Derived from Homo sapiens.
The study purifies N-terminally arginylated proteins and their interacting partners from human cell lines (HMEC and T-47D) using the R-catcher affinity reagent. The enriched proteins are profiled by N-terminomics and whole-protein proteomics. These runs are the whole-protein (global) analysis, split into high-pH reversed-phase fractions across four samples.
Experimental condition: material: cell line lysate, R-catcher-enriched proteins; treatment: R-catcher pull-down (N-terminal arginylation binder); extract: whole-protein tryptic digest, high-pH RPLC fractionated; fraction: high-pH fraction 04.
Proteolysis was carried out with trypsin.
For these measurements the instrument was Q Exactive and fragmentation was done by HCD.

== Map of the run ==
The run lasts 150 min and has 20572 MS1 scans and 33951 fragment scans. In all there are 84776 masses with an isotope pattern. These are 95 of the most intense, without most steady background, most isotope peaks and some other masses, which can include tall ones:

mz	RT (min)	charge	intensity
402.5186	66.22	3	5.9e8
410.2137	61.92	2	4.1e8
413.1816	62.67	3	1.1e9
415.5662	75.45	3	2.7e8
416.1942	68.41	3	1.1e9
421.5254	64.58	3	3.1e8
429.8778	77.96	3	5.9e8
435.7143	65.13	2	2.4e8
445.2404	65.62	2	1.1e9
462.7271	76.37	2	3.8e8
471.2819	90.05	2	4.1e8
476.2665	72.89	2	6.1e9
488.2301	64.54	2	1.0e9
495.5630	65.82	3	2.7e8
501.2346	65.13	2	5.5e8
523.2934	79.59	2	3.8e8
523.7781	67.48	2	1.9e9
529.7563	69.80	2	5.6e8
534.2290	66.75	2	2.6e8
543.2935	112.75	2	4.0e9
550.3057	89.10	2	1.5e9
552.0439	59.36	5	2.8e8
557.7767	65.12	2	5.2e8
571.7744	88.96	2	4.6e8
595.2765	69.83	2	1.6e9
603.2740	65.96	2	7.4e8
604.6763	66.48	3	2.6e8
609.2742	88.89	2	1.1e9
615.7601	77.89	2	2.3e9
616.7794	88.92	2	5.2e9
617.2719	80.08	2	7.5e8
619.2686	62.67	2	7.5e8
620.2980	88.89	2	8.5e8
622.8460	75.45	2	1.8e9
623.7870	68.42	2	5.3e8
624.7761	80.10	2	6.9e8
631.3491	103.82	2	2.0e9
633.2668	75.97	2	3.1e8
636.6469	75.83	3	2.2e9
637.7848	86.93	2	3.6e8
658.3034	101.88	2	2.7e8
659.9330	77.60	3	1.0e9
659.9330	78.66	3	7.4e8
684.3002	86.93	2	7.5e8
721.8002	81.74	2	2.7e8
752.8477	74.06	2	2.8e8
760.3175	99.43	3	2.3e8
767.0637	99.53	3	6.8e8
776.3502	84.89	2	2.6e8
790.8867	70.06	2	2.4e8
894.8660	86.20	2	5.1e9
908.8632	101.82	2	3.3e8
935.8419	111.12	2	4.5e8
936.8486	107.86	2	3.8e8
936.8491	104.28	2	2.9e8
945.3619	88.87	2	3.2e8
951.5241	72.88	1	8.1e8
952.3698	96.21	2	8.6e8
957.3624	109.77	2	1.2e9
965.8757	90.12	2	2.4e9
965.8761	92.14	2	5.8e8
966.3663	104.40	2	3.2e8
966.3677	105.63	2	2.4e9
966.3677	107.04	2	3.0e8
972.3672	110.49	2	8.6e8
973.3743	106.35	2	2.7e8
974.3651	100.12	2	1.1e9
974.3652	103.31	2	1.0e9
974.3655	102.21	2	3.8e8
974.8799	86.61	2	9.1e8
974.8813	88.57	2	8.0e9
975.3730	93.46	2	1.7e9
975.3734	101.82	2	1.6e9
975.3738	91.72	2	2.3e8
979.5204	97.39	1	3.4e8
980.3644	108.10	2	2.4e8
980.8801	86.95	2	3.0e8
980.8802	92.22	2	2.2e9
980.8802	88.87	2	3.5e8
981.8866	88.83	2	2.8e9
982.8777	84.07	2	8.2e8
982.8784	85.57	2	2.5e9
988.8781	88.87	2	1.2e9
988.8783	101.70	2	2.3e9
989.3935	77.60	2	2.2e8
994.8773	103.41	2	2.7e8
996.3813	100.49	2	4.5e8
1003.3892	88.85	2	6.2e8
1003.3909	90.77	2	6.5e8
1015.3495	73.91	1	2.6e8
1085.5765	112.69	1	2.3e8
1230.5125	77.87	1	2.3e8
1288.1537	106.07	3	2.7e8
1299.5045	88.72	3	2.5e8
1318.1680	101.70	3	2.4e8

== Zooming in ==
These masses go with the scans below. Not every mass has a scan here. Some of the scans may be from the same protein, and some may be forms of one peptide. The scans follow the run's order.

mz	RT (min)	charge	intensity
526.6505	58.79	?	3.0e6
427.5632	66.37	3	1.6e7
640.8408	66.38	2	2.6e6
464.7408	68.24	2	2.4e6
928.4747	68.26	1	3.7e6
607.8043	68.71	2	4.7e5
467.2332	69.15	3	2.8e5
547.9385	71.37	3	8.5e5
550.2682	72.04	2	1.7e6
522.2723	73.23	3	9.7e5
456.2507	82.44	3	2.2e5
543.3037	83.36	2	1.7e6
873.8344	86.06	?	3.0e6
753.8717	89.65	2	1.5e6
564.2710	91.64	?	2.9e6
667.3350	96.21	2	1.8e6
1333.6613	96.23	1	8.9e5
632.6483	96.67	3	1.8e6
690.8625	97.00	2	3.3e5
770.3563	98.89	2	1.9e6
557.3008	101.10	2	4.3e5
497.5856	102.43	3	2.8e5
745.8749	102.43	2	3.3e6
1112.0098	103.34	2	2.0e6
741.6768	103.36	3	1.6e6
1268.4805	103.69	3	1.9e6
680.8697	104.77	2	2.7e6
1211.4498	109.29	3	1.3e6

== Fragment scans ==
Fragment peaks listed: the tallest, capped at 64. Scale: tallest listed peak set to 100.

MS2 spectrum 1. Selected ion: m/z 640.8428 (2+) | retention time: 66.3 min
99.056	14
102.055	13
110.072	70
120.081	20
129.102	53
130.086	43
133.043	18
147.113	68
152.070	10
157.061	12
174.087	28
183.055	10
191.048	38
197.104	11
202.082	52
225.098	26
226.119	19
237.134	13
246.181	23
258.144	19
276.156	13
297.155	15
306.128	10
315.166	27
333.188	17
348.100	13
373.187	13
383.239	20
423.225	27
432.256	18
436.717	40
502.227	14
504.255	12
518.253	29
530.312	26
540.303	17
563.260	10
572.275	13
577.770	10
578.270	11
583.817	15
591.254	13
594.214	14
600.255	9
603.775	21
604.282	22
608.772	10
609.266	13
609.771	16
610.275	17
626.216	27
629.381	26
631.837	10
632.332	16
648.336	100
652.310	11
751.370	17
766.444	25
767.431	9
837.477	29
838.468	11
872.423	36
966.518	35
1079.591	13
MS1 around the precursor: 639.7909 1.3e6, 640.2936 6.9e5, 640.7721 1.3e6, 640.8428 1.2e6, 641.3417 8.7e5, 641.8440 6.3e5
Match: NSLEAHVFHVK
Estimated confidence: 99%
Protein: Heat shock 70 kDa protein 6 (HSPA6, P17066)
Matched peaks: 102.055 -> immonium E, 110.072 -> immonium H, 120.081 -> immonium F, 129.102 -> y1-H2O, 130.086 -> y1-NH3, 147.113 -> y1, 174.087 -> a2, 202.082 -> b2, 237.134 -> int. HV, 246.181 -> y2, 297.155 -> b3-H2O, 315.166 -> b3, 383.239 -> y3, 518.253 -> b9++, 530.312 -> y4, 540.303 -> y9++, 583.817 -> y10++, 629.381 -> y5, 631.837 -> parent-H2O++, 632.332 -> parent-NH3++, 652.310 -> b6, 751.370 -> b7, 766.444 -> y6, 837.477 -> y7, 966.518 -> y8, 1079.591 -> y9

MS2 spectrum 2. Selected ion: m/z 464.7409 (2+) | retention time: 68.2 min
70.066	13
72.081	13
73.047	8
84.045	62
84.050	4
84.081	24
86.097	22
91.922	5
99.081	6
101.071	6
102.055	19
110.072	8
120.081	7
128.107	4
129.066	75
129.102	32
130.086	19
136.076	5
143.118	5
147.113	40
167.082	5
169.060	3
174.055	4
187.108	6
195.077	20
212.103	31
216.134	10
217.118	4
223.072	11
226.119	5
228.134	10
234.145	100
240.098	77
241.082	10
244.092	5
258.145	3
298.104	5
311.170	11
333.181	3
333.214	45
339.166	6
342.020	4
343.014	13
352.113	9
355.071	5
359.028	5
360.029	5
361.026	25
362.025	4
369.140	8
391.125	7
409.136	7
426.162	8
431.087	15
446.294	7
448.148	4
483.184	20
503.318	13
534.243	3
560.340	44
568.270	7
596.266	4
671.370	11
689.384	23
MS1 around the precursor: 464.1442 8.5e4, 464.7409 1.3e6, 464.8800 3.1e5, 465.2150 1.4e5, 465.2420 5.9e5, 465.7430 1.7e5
Match: (pyro)-QQEGGIVSK
Estimated confidence: 99%
Protein: Heat shock protein beta-8 (HSPB8, Q9UJY1)
Matched peaks: 72.081 -> immonium V, 84.045 -> a1, 84.081 -> immonium K-NH3, 86.097 -> immonium L/I, 101.071 -> immonium Q, 102.055 -> immonium E, 129.102 -> y1-H2O, 130.086 -> y1-NH3, 147.113 -> y1, 187.108 -> int. VS, 212.103 -> a2, 216.134 -> y2-H2O, 217.118 -> y2-NH3, 223.072 -> b2-NH3, 228.134 -> int. GGI, 234.145 -> y2, 240.098 -> b2, 244.092 -> int. EGG, 333.214 -> y3, 352.113 -> b3-NH3, 369.140 -> b3, 409.136 -> b4-NH3, 426.162 -> b4, 446.294 -> y4, 483.184 -> b5, 503.318 -> y5, 560.340 -> y6, 568.270 -> a6, 596.266 -> b6, 671.370 -> y7-H2O, 689.384 -> y7

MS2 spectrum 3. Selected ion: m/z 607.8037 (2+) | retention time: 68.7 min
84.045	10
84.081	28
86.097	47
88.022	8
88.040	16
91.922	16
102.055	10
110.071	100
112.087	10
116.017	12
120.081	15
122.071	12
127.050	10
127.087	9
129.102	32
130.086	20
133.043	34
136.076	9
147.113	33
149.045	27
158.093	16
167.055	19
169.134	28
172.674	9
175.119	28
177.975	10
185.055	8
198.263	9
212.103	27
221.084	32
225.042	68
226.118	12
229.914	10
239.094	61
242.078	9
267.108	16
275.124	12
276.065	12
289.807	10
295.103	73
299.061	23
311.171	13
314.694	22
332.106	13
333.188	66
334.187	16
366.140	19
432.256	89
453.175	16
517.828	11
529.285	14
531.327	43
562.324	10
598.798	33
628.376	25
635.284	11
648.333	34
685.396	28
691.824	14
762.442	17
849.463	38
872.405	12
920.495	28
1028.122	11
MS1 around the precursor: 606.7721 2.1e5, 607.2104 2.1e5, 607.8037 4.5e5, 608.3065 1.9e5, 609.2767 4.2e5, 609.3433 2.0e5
Match: (fo)-EHASSLASSGLK
Estimated confidence: 85%
Protein: ELKS/Rab6-interacting/CAST family member 1 (ERC1, Q8IUD2)
Matched peaks: 84.045 -> immonium E-H2O, 84.081 -> immonium K-NH3, 86.097 -> immonium L/I, 102.055 -> immonium E, 110.071 -> immonium H, 129.102 -> y1-H2O, 130.086 -> y1-NH3, 147.113 -> y1, 267.108 -> a2, 295.103 -> b2, 366.140 -> b3, 453.175 -> b4, 529.285 -> y11++, 562.324 -> y6, 598.798 -> parent-H2O++, 635.284 -> b6-H2O, 762.442 -> y8, 849.463 -> y9, 920.495 -> y10

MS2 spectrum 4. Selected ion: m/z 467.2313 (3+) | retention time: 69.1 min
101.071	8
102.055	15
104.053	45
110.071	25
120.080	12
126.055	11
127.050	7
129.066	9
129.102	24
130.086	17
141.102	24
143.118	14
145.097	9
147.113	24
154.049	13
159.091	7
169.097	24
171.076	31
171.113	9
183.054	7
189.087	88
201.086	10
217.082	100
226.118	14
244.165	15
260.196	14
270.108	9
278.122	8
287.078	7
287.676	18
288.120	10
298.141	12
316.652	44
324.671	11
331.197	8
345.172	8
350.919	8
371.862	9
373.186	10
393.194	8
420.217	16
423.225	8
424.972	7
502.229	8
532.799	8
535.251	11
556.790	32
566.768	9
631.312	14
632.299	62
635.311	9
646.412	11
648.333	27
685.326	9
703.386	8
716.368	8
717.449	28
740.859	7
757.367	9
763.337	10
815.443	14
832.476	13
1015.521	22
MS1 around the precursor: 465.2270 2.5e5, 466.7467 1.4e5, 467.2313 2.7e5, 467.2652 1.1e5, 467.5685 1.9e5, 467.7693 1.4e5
Match: SEAPAEVTHFSPK
Estimated confidence: 99%
Protein: Tetratricopeptide repeat protein 33 (TTC33, Q6PID6)
Matched peaks: 102.055 -> immonium E, 110.071 -> immonium H, 120.080 -> immonium F, 129.102 -> y1-H2O, 130.086 -> y1-NH3, 147.113 -> y1, 189.087 -> a2, 217.082 -> b2, 244.165 -> y2, 270.108 -> b3-H2O, 288.120 -> b3, 298.141 -> int. EAP, 331.197 -> y3, 535.251 -> b10++, 556.790 -> y10++, 635.311 -> int. PAEVTH, 716.368 -> y6, 815.443 -> y7, 1015.521 -> y9

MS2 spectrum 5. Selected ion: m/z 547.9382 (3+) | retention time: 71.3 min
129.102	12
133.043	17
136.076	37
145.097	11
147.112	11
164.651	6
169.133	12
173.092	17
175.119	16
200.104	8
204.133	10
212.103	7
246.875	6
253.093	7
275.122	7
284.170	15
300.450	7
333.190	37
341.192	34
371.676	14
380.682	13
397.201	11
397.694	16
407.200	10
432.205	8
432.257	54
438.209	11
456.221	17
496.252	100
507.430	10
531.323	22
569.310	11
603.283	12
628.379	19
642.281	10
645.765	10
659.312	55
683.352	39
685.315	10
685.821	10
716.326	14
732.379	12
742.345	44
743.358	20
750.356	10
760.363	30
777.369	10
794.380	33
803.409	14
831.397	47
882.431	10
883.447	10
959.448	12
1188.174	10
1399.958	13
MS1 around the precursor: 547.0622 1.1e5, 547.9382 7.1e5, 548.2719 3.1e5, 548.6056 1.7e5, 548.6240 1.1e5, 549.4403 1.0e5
Match: (fo)-VRPDYTAQNLDHGK
Estimated confidence: 90%
Protein: Small ribosomal subunit protein mS34 (MRPS34, P82930)
Matched peaks: 129.102 -> y1-H2O, 136.076 -> immonium Y, 145.097 -> int. TA-CO, 147.112 -> y1, 173.092 -> int. TA, 200.104 -> int. AQ, 204.133 -> y2, 253.093 -> int. DH, 284.170 -> b2, 341.192 -> y3, 371.676 -> b6-H2O++, 380.682 -> b6++, 397.201 -> y7-H2O++, 397.694 -> y7-NH3++, 407.200 -> b7-H2O++, 438.209 -> y4-H2O, 456.221 -> y4, 496.252 -> b4, 569.310 -> y5, 642.281 -> b5-NH3, 659.312 -> b5, 683.352 -> y6, 742.345 -> b6-H2O, 760.363 -> b6, 794.380 -> y7-NH3, 831.397 -> b7, 882.431 -> y8, 959.448 -> b8

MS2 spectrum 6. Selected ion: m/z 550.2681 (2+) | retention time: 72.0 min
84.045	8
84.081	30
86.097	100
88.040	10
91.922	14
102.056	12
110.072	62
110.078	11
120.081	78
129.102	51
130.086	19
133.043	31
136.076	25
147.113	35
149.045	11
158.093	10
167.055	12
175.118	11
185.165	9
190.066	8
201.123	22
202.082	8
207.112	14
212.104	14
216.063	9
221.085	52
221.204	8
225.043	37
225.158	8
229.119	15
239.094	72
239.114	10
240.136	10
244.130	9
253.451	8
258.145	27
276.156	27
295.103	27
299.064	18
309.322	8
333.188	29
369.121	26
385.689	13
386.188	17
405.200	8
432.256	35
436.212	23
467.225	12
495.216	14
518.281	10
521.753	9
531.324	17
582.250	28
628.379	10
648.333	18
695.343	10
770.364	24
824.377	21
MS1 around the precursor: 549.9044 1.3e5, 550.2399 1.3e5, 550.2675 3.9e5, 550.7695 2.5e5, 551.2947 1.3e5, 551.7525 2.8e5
Match: no reliable match

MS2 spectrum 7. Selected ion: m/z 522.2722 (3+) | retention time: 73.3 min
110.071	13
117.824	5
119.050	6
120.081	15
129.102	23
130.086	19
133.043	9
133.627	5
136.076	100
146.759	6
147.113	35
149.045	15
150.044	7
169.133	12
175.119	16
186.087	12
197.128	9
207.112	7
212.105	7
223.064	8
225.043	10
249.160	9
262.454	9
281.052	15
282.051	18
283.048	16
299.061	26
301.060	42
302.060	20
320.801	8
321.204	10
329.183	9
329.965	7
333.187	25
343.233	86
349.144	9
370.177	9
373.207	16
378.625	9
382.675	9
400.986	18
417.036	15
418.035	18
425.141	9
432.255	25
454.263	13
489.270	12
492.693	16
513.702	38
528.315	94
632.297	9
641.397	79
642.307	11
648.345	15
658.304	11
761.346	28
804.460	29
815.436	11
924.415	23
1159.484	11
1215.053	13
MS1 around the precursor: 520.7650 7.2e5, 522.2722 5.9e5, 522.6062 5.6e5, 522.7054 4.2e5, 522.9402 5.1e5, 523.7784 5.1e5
Match: MKETAEAYLGQPVK
Estimated confidence: 90%
Protein: Heat shock 70 kDa protein 6 (HSPA6, P17066) (or a close relative)
Matched peaks: 129.102 -> y1-H2O, 130.086 -> y1-NH3, 136.076 -> immonium Y, 147.113 -> y1, 169.133 -> int. PV-CO, 186.087 -> b3-H2O++, 197.128 -> int. PV, 321.204 -> y6++, 343.233 -> y3, 454.263 -> y4-NH3, 528.315 -> y5, 641.397 -> y6, 761.346 -> b7, 804.460 -> y7, 924.415 -> b8

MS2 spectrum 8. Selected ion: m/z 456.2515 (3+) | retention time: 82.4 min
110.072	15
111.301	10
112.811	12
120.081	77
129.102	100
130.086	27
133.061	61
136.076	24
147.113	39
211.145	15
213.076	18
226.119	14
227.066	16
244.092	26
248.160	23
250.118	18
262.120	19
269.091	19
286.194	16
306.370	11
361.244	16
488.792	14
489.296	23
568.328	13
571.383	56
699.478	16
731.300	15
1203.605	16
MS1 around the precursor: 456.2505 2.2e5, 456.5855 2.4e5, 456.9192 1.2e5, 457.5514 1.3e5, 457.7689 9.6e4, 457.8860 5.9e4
Match: DQFNYKPILTK
Estimated confidence: 99%
Protein: Centrosomal protein of 44 kDa (CEP44, Q9C0F1)
Matched peaks: 120.081 -> immonium F, 129.102 -> y1-H2O, 130.086 -> y1-NH3, 136.076 -> immonium Y, 147.113 -> y1, 211.145 -> int. PI, 227.066 -> b2-NH3, 244.092 -> b2, 248.160 -> y2, 262.120 -> int. FN, 286.194 -> y5++, 361.244 -> y3, 488.792 -> y8++, 571.383 -> y5, 699.478 -> y6, 1203.605 -> b10-NH3

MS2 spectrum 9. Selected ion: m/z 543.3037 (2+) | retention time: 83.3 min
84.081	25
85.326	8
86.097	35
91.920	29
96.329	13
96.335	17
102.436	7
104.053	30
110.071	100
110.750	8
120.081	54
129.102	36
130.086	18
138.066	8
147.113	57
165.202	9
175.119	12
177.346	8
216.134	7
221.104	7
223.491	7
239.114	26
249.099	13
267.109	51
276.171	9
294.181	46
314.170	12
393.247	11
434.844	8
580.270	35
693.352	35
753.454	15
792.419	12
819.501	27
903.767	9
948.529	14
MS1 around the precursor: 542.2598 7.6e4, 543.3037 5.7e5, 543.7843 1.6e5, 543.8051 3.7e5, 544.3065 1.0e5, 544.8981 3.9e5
Match: HELAEIVFK
Estimated confidence: 99%
Protein: Small ribosomal subunit protein uS17m (MRPS17, Q9Y2R5)
Matched peaks: 84.081 -> immonium K-NH3, 86.097 -> immonium L/I, 110.071 -> immonium H, 120.081 -> immonium F, 129.102 -> y1-H2O, 130.086 -> y1-NH3, 147.113 -> y1, 239.114 -> a2, 249.099 -> b2-H2O, 267.109 -> b2, 276.171 -> y2-H2O, 294.181 -> y2, 314.170 -> int. ELA, 393.247 -> y3, 580.270 -> b5, 693.352 -> b6, 792.419 -> b7, 819.501 -> y7, 948.529 -> y8

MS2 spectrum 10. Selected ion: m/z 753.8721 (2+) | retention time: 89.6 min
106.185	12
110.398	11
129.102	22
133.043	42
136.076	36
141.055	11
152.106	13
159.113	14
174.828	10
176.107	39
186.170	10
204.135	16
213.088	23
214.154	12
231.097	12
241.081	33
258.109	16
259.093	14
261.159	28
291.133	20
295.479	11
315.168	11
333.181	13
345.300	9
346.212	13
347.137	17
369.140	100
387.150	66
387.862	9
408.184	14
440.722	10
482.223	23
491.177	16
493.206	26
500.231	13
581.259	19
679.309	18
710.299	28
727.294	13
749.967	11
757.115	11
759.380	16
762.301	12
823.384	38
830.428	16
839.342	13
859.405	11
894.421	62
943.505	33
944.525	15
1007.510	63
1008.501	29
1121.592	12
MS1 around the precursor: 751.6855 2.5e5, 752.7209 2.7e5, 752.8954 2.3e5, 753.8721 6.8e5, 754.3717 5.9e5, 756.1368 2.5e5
Match: EEQILALEADM(ox)TK
Estimated confidence: 99%
Protein: Angiomotin-like protein 2 (AMOTL2, Q9Y2J4)
Matched peaks: 129.102 -> y1-H2O, 231.097 -> a2, 241.081 -> b2-H2O, 258.109 -> int. EQ, 259.093 -> b2, 347.137 -> y6-NH3++, 369.140 -> b3-H2O, 387.150 -> b3, 482.223 -> b4-H2O, 500.231 -> b4, 581.259 -> y5, 710.299 -> y6, 823.384 -> y7, 830.428 -> y8-CH4SO, 894.421 -> y8, 943.505 -> y9-CH4SO, 1007.510 -> y9

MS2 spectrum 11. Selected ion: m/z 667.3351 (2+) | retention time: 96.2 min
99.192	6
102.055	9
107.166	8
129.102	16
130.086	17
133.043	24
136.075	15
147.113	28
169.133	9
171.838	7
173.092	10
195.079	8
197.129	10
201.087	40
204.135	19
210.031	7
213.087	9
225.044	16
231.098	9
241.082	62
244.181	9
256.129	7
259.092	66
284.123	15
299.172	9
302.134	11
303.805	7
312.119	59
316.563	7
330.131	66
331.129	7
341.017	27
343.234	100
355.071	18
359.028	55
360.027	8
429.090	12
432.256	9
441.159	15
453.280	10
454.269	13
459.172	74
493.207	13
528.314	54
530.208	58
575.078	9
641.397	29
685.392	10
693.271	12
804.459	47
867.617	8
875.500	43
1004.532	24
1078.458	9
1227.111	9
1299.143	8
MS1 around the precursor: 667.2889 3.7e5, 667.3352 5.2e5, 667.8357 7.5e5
Relative to scan 7, this peptide measures about 231.14 Da lighter. Shared peaks include scan 7's y1, y3, y5, y6 and y7. Moved by the same mass: that scan's b7 to 530.208 (b5 here), b8 to 693.271 (b6 here).
Match: (fo)-ETAEAYLGQPVK
Estimated confidence: 90%
Protein: Heat shock 70 kDa protein 6 (HSPA6, P17066) (or a close relative)
Matched peaks: 102.055 -> immonium E, 129.102 -> y1-H2O, 130.086 -> y1-NH3, 136.075 -> immonium Y, 147.113 -> y1, 169.133 -> int. PV-CO, 173.092 -> int. TA, 197.129 -> int. PV, 201.087 -> int. AE, 231.098 -> a2, 241.082 -> b2-H2O, 259.092 -> b2, 299.172 -> int. LGQ, 302.134 -> a3, 312.119 -> b3-H2O, 330.131 -> b3, 343.234 -> y3, 441.159 -> b4-H2O, 453.280 -> y4-H2O, 454.269 -> y4-NH3, 459.172 -> b4, 528.314 -> y5, 530.208 -> b5, 641.397 -> y6, 693.271 -> b6, 804.459 -> y7, 875.500 -> y8, 1004.532 -> y9

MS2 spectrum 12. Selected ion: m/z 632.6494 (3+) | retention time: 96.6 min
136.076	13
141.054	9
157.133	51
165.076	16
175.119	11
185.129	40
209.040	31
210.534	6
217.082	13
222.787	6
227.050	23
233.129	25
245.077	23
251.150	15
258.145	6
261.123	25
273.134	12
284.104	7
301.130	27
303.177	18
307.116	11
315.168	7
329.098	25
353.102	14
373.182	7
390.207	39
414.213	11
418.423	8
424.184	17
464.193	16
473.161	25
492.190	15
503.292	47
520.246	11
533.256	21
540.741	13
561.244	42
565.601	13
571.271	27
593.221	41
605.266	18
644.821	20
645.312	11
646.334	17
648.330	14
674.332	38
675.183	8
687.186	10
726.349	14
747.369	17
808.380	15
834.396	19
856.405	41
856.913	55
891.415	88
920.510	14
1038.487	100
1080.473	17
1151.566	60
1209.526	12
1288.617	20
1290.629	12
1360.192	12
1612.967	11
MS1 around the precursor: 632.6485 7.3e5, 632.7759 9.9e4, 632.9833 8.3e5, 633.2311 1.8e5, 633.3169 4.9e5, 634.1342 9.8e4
Match: LGSGRGTGQMEGRFTGQR at M+1
Estimated confidence: 65%
Protein: Ras GTPase-activating protein-binding protein 2 (G3BP2, Q9UN86), if the peptide is right
Matched peaks: 175.119 -> y1, 258.145 -> b3, 303.177 -> y2, 315.168 -> b4

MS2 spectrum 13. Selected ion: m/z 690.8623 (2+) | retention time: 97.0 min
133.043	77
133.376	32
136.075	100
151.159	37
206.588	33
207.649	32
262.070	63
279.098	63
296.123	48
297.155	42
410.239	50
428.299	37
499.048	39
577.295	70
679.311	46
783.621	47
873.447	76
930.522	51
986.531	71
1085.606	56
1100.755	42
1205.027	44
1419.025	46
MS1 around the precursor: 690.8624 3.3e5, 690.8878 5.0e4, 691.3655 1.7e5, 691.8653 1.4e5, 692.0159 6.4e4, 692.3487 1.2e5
Match: KDGIYPAQLVNY
Estimated confidence: 90%
Protein: Huntingtin-interacting protein 1-related protein (HIP1R, O75146)
Matched peaks: 136.075 -> immonium Y, 279.098 -> y2-NH3, 296.123 -> y2, 297.155 -> int. PAQ, 410.239 -> int. PAQL, 577.295 -> b5, 873.447 -> b8, 986.531 -> b9, 1085.606 -> b10

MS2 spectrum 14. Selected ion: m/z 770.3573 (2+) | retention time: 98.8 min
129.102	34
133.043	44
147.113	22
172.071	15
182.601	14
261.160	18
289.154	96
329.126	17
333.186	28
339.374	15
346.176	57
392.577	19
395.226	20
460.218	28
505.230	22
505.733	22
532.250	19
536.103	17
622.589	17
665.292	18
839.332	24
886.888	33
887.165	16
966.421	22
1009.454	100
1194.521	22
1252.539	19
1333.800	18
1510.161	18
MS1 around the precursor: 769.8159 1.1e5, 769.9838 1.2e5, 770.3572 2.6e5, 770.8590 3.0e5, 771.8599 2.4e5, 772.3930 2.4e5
Match: (fo)-FLGNAPC(cam)GHYTFK
Estimated confidence: 85%
Protein: Large ribosomal subunit protein mL46 (MRPL46, Q9H2W6)
Matched peaks: 129.102 -> y1-H2O, 133.043 -> immonium C(cam), 147.113 -> y1, 172.071 -> int. GN, 261.160 -> a2, 289.154 -> b2, 329.126 -> int. APC(cam), 346.176 -> b3, 395.226 -> y3, 460.218 -> b4, 505.230 -> y8++, 505.733 -> y8++ isotope, 1009.454 -> y8

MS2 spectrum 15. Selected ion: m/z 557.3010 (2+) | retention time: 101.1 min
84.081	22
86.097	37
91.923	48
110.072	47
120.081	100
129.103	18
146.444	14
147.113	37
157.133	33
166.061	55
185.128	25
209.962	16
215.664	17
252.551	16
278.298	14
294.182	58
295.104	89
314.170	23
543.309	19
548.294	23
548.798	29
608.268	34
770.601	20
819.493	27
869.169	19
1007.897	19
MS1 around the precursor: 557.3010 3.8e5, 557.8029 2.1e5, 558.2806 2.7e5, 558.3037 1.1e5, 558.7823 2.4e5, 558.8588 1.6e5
Relative to scan 9, this peptide measures about 27.99 Da heavier. Shared peaks include that scan's y1, y2 and y7. Moved by the same mass: that scan's b2 to 295.104, b5 to 608.268.
Match: (fo)-HELAEIVFK
Estimated confidence: 85%
Protein: Small ribosomal subunit protein uS17m (MRPS17, Q9Y2R5)
Matched peaks: 84.081 -> immonium K-NH3, 86.097 -> immonium L/I, 110.072 -> immonium H, 120.081 -> immonium F, 129.103 -> y1-H2O, 147.113 -> y1, 157.133 -> int. LA-CO, 166.061 -> b1, 185.128 -> int. LA, 294.182 -> y2, 295.104 -> b2, 314.170 -> int. ELA, 548.294 -> parent-H2O++, 548.798 -> parent-H2O++ isotope, 608.268 -> b5, 819.493 -> y7

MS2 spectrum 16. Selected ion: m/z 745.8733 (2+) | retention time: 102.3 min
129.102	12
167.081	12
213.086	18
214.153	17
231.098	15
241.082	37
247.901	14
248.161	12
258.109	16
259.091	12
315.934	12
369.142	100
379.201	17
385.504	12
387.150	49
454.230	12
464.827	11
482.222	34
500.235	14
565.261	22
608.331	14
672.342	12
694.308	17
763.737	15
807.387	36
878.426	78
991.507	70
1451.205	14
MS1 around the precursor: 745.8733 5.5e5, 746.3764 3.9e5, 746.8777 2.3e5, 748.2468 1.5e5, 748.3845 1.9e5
Relative to scan 10, the neutral mass is about 16.00 Da lighter. Recurring here: scan 10's b2, b3 and b4. Shifted by that mass: scan 10's y5 to 565.261, y6 to 694.308, y7 to 807.387, y8 to 878.426, y9 to 991.507.
Match: EEQILALEADMTK
Estimated confidence: 99%
Protein: Angiomotin-like protein 2 (AMOTL2, Q9Y2J4)
Matched peaks: 129.102 -> y1-H2O, 231.098 -> a2, 241.082 -> b2-H2O, 248.161 -> y2, 258.109 -> int. EQ, 259.091 -> b2, 369.142 -> b3-H2O, 379.201 -> y3, 387.150 -> b3, 482.222 -> b4-H2O, 500.235 -> b4, 565.261 -> y5, 672.342 -> y12-H2O++, 694.308 -> y6, 807.387 -> y7, 878.426 -> y8, 991.507 -> y9

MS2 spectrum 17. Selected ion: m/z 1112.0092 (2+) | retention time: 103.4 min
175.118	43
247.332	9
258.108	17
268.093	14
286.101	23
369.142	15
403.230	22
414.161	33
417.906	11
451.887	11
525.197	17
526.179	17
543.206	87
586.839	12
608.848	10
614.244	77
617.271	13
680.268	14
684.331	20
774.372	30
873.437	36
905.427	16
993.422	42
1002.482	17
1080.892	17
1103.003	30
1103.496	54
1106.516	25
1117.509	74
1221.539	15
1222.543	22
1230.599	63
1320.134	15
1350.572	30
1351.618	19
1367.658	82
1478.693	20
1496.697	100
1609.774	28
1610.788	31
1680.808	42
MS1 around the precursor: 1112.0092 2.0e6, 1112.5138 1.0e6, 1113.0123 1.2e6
Match: (fo)-EQQEAIEHIDEVQNEIDR
Estimated confidence: 85%
Protein: Protein SET (SET, Q01105) (or a close relative)
Matched peaks: 175.118 -> y1, 258.108 -> a2, 268.093 -> b2-H2O, 286.101 -> b2, 403.230 -> y3, 414.161 -> b3, 525.197 -> b4-H2O, 526.179 -> b4-NH3, 543.206 -> b4, 614.244 -> b5, 684.331 -> y11++, 774.372 -> y6, 873.437 -> y7, 905.427 -> y15++, 993.422 -> b8, 1002.482 -> y8, 1103.003 -> parent-H2O++, 1103.496 -> parent-NH3++, 1106.516 -> b9, 1117.509 -> y9, 1221.539 -> b10, 1222.543 -> b10 isotope, 1230.599 -> y10, 1350.572 -> b11, 1367.658 -> y11, 1478.693 -> y12-H2O, 1496.697 -> y12, 1609.774 -> y13, 1610.788 -> y13 isotope, 1680.808 -> y14

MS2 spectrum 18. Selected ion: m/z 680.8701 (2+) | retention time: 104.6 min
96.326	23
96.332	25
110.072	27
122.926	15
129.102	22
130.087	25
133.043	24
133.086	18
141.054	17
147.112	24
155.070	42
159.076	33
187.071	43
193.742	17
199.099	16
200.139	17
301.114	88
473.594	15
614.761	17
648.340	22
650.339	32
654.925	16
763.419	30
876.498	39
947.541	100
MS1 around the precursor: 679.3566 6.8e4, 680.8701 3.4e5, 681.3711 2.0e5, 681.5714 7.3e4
Match: DANIALLELSSSK
Estimated confidence: 99%
Protein: ELKS/Rab6-interacting/CAST family member 1 (ERC1, Q8IUD2)
Matched peaks: 129.102 -> y1-H2O, 130.087 -> y1-NH3, 147.112 -> y1, 159.076 -> a2, 187.071 -> b2, 301.114 -> b3, 650.339 -> y6, 763.419 -> y7, 876.498 -> y8, 947.541 -> y9

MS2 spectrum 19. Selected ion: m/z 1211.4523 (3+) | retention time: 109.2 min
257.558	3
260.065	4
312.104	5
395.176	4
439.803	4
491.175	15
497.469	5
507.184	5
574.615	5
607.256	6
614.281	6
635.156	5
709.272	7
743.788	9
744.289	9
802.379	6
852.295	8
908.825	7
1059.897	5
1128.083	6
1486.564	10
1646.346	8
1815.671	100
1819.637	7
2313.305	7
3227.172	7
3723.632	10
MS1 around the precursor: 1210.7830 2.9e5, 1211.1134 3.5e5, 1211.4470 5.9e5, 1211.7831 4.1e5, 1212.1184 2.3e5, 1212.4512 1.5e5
Match: no peptide assigned

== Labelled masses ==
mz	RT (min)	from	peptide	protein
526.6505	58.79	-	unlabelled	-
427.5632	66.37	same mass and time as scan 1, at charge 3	NSLEAHVFHVK	HSPA6
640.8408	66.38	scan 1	NSLEAHVFHVK	HSPA6
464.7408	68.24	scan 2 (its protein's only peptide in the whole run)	(pyro)-QQEGGIVSK	HSPB8 (rests on one peptide)
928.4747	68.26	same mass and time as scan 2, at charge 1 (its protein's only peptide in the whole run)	(pyro)-QQEGGIVSK	HSPB8 (rests on one peptide)
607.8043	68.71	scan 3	(fo)-EHASSLASSGLK	ERC1
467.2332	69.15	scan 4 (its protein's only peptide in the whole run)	SEAPAEVTHFSPK	TTC33 (rests on one peptide)
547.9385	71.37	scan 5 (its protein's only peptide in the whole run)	(fo)-VRPDYTAQNLDHGK	MRPS34 (rests on one peptide)
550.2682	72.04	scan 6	unlabelled	-
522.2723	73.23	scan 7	MKETAEAYLGQPVK	HSPA6 (or a close relative)
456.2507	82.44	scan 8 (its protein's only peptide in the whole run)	DQFNYKPILTK	CEP44 (rests on one peptide)
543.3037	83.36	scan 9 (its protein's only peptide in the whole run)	HELAEIVFK	MRPS17 (rests on one peptide)
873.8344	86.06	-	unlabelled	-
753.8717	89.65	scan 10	EEQILALEADM(ox)TK	AMOTL2
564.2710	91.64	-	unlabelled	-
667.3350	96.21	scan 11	(fo)-ETAEAYLGQPVK	HSPA6 (or a close relative)
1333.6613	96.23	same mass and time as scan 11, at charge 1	(fo)-ETAEAYLGQPVK	HSPA6 (or a close relative)
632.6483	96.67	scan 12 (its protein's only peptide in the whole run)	LGSGRGTGQMEGRFTGQR at M+1 (uncertain)	G3BP2, if the peptide is right (rests on one peptide)
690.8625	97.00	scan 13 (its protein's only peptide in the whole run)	KDGIYPAQLVNY	HIP1R (rests on one peptide)
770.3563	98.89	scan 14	(fo)-FLGNAPC(cam)GHYTFK	MRPL46
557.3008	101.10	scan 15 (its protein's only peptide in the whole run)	(fo)-HELAEIVFK	MRPS17 (rests on one peptide)
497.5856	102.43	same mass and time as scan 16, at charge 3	EEQILALEADMTK	AMOTL2
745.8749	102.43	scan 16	EEQILALEADMTK	AMOTL2
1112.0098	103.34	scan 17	(fo)-EQQEAIEHIDEVQNEIDR	SET (or a close relative)
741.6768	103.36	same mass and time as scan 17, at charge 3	(fo)-EQQEAIEHIDEVQNEIDR	SET (or a close relative)
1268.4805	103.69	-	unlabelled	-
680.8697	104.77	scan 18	DANIALLELSSSK	ERC1
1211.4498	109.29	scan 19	unlabelled	-

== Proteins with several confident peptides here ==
- Scans 1, 7 and 11: 3 peptides of Heat shock 70 kDa protein 6 (HSPA6, P17066). These scans cover residues 129-142 and 542-552 of its 643 residues. 2 of the peptides could also come from a close relative.
- Scans 3 and 18: 2 peptides of ELKS/Rab6-interacting/CAST family member 1 (ERC1, Q8IUD2). These scans cover residues 680-691 and 939-951 of its 1116 residues.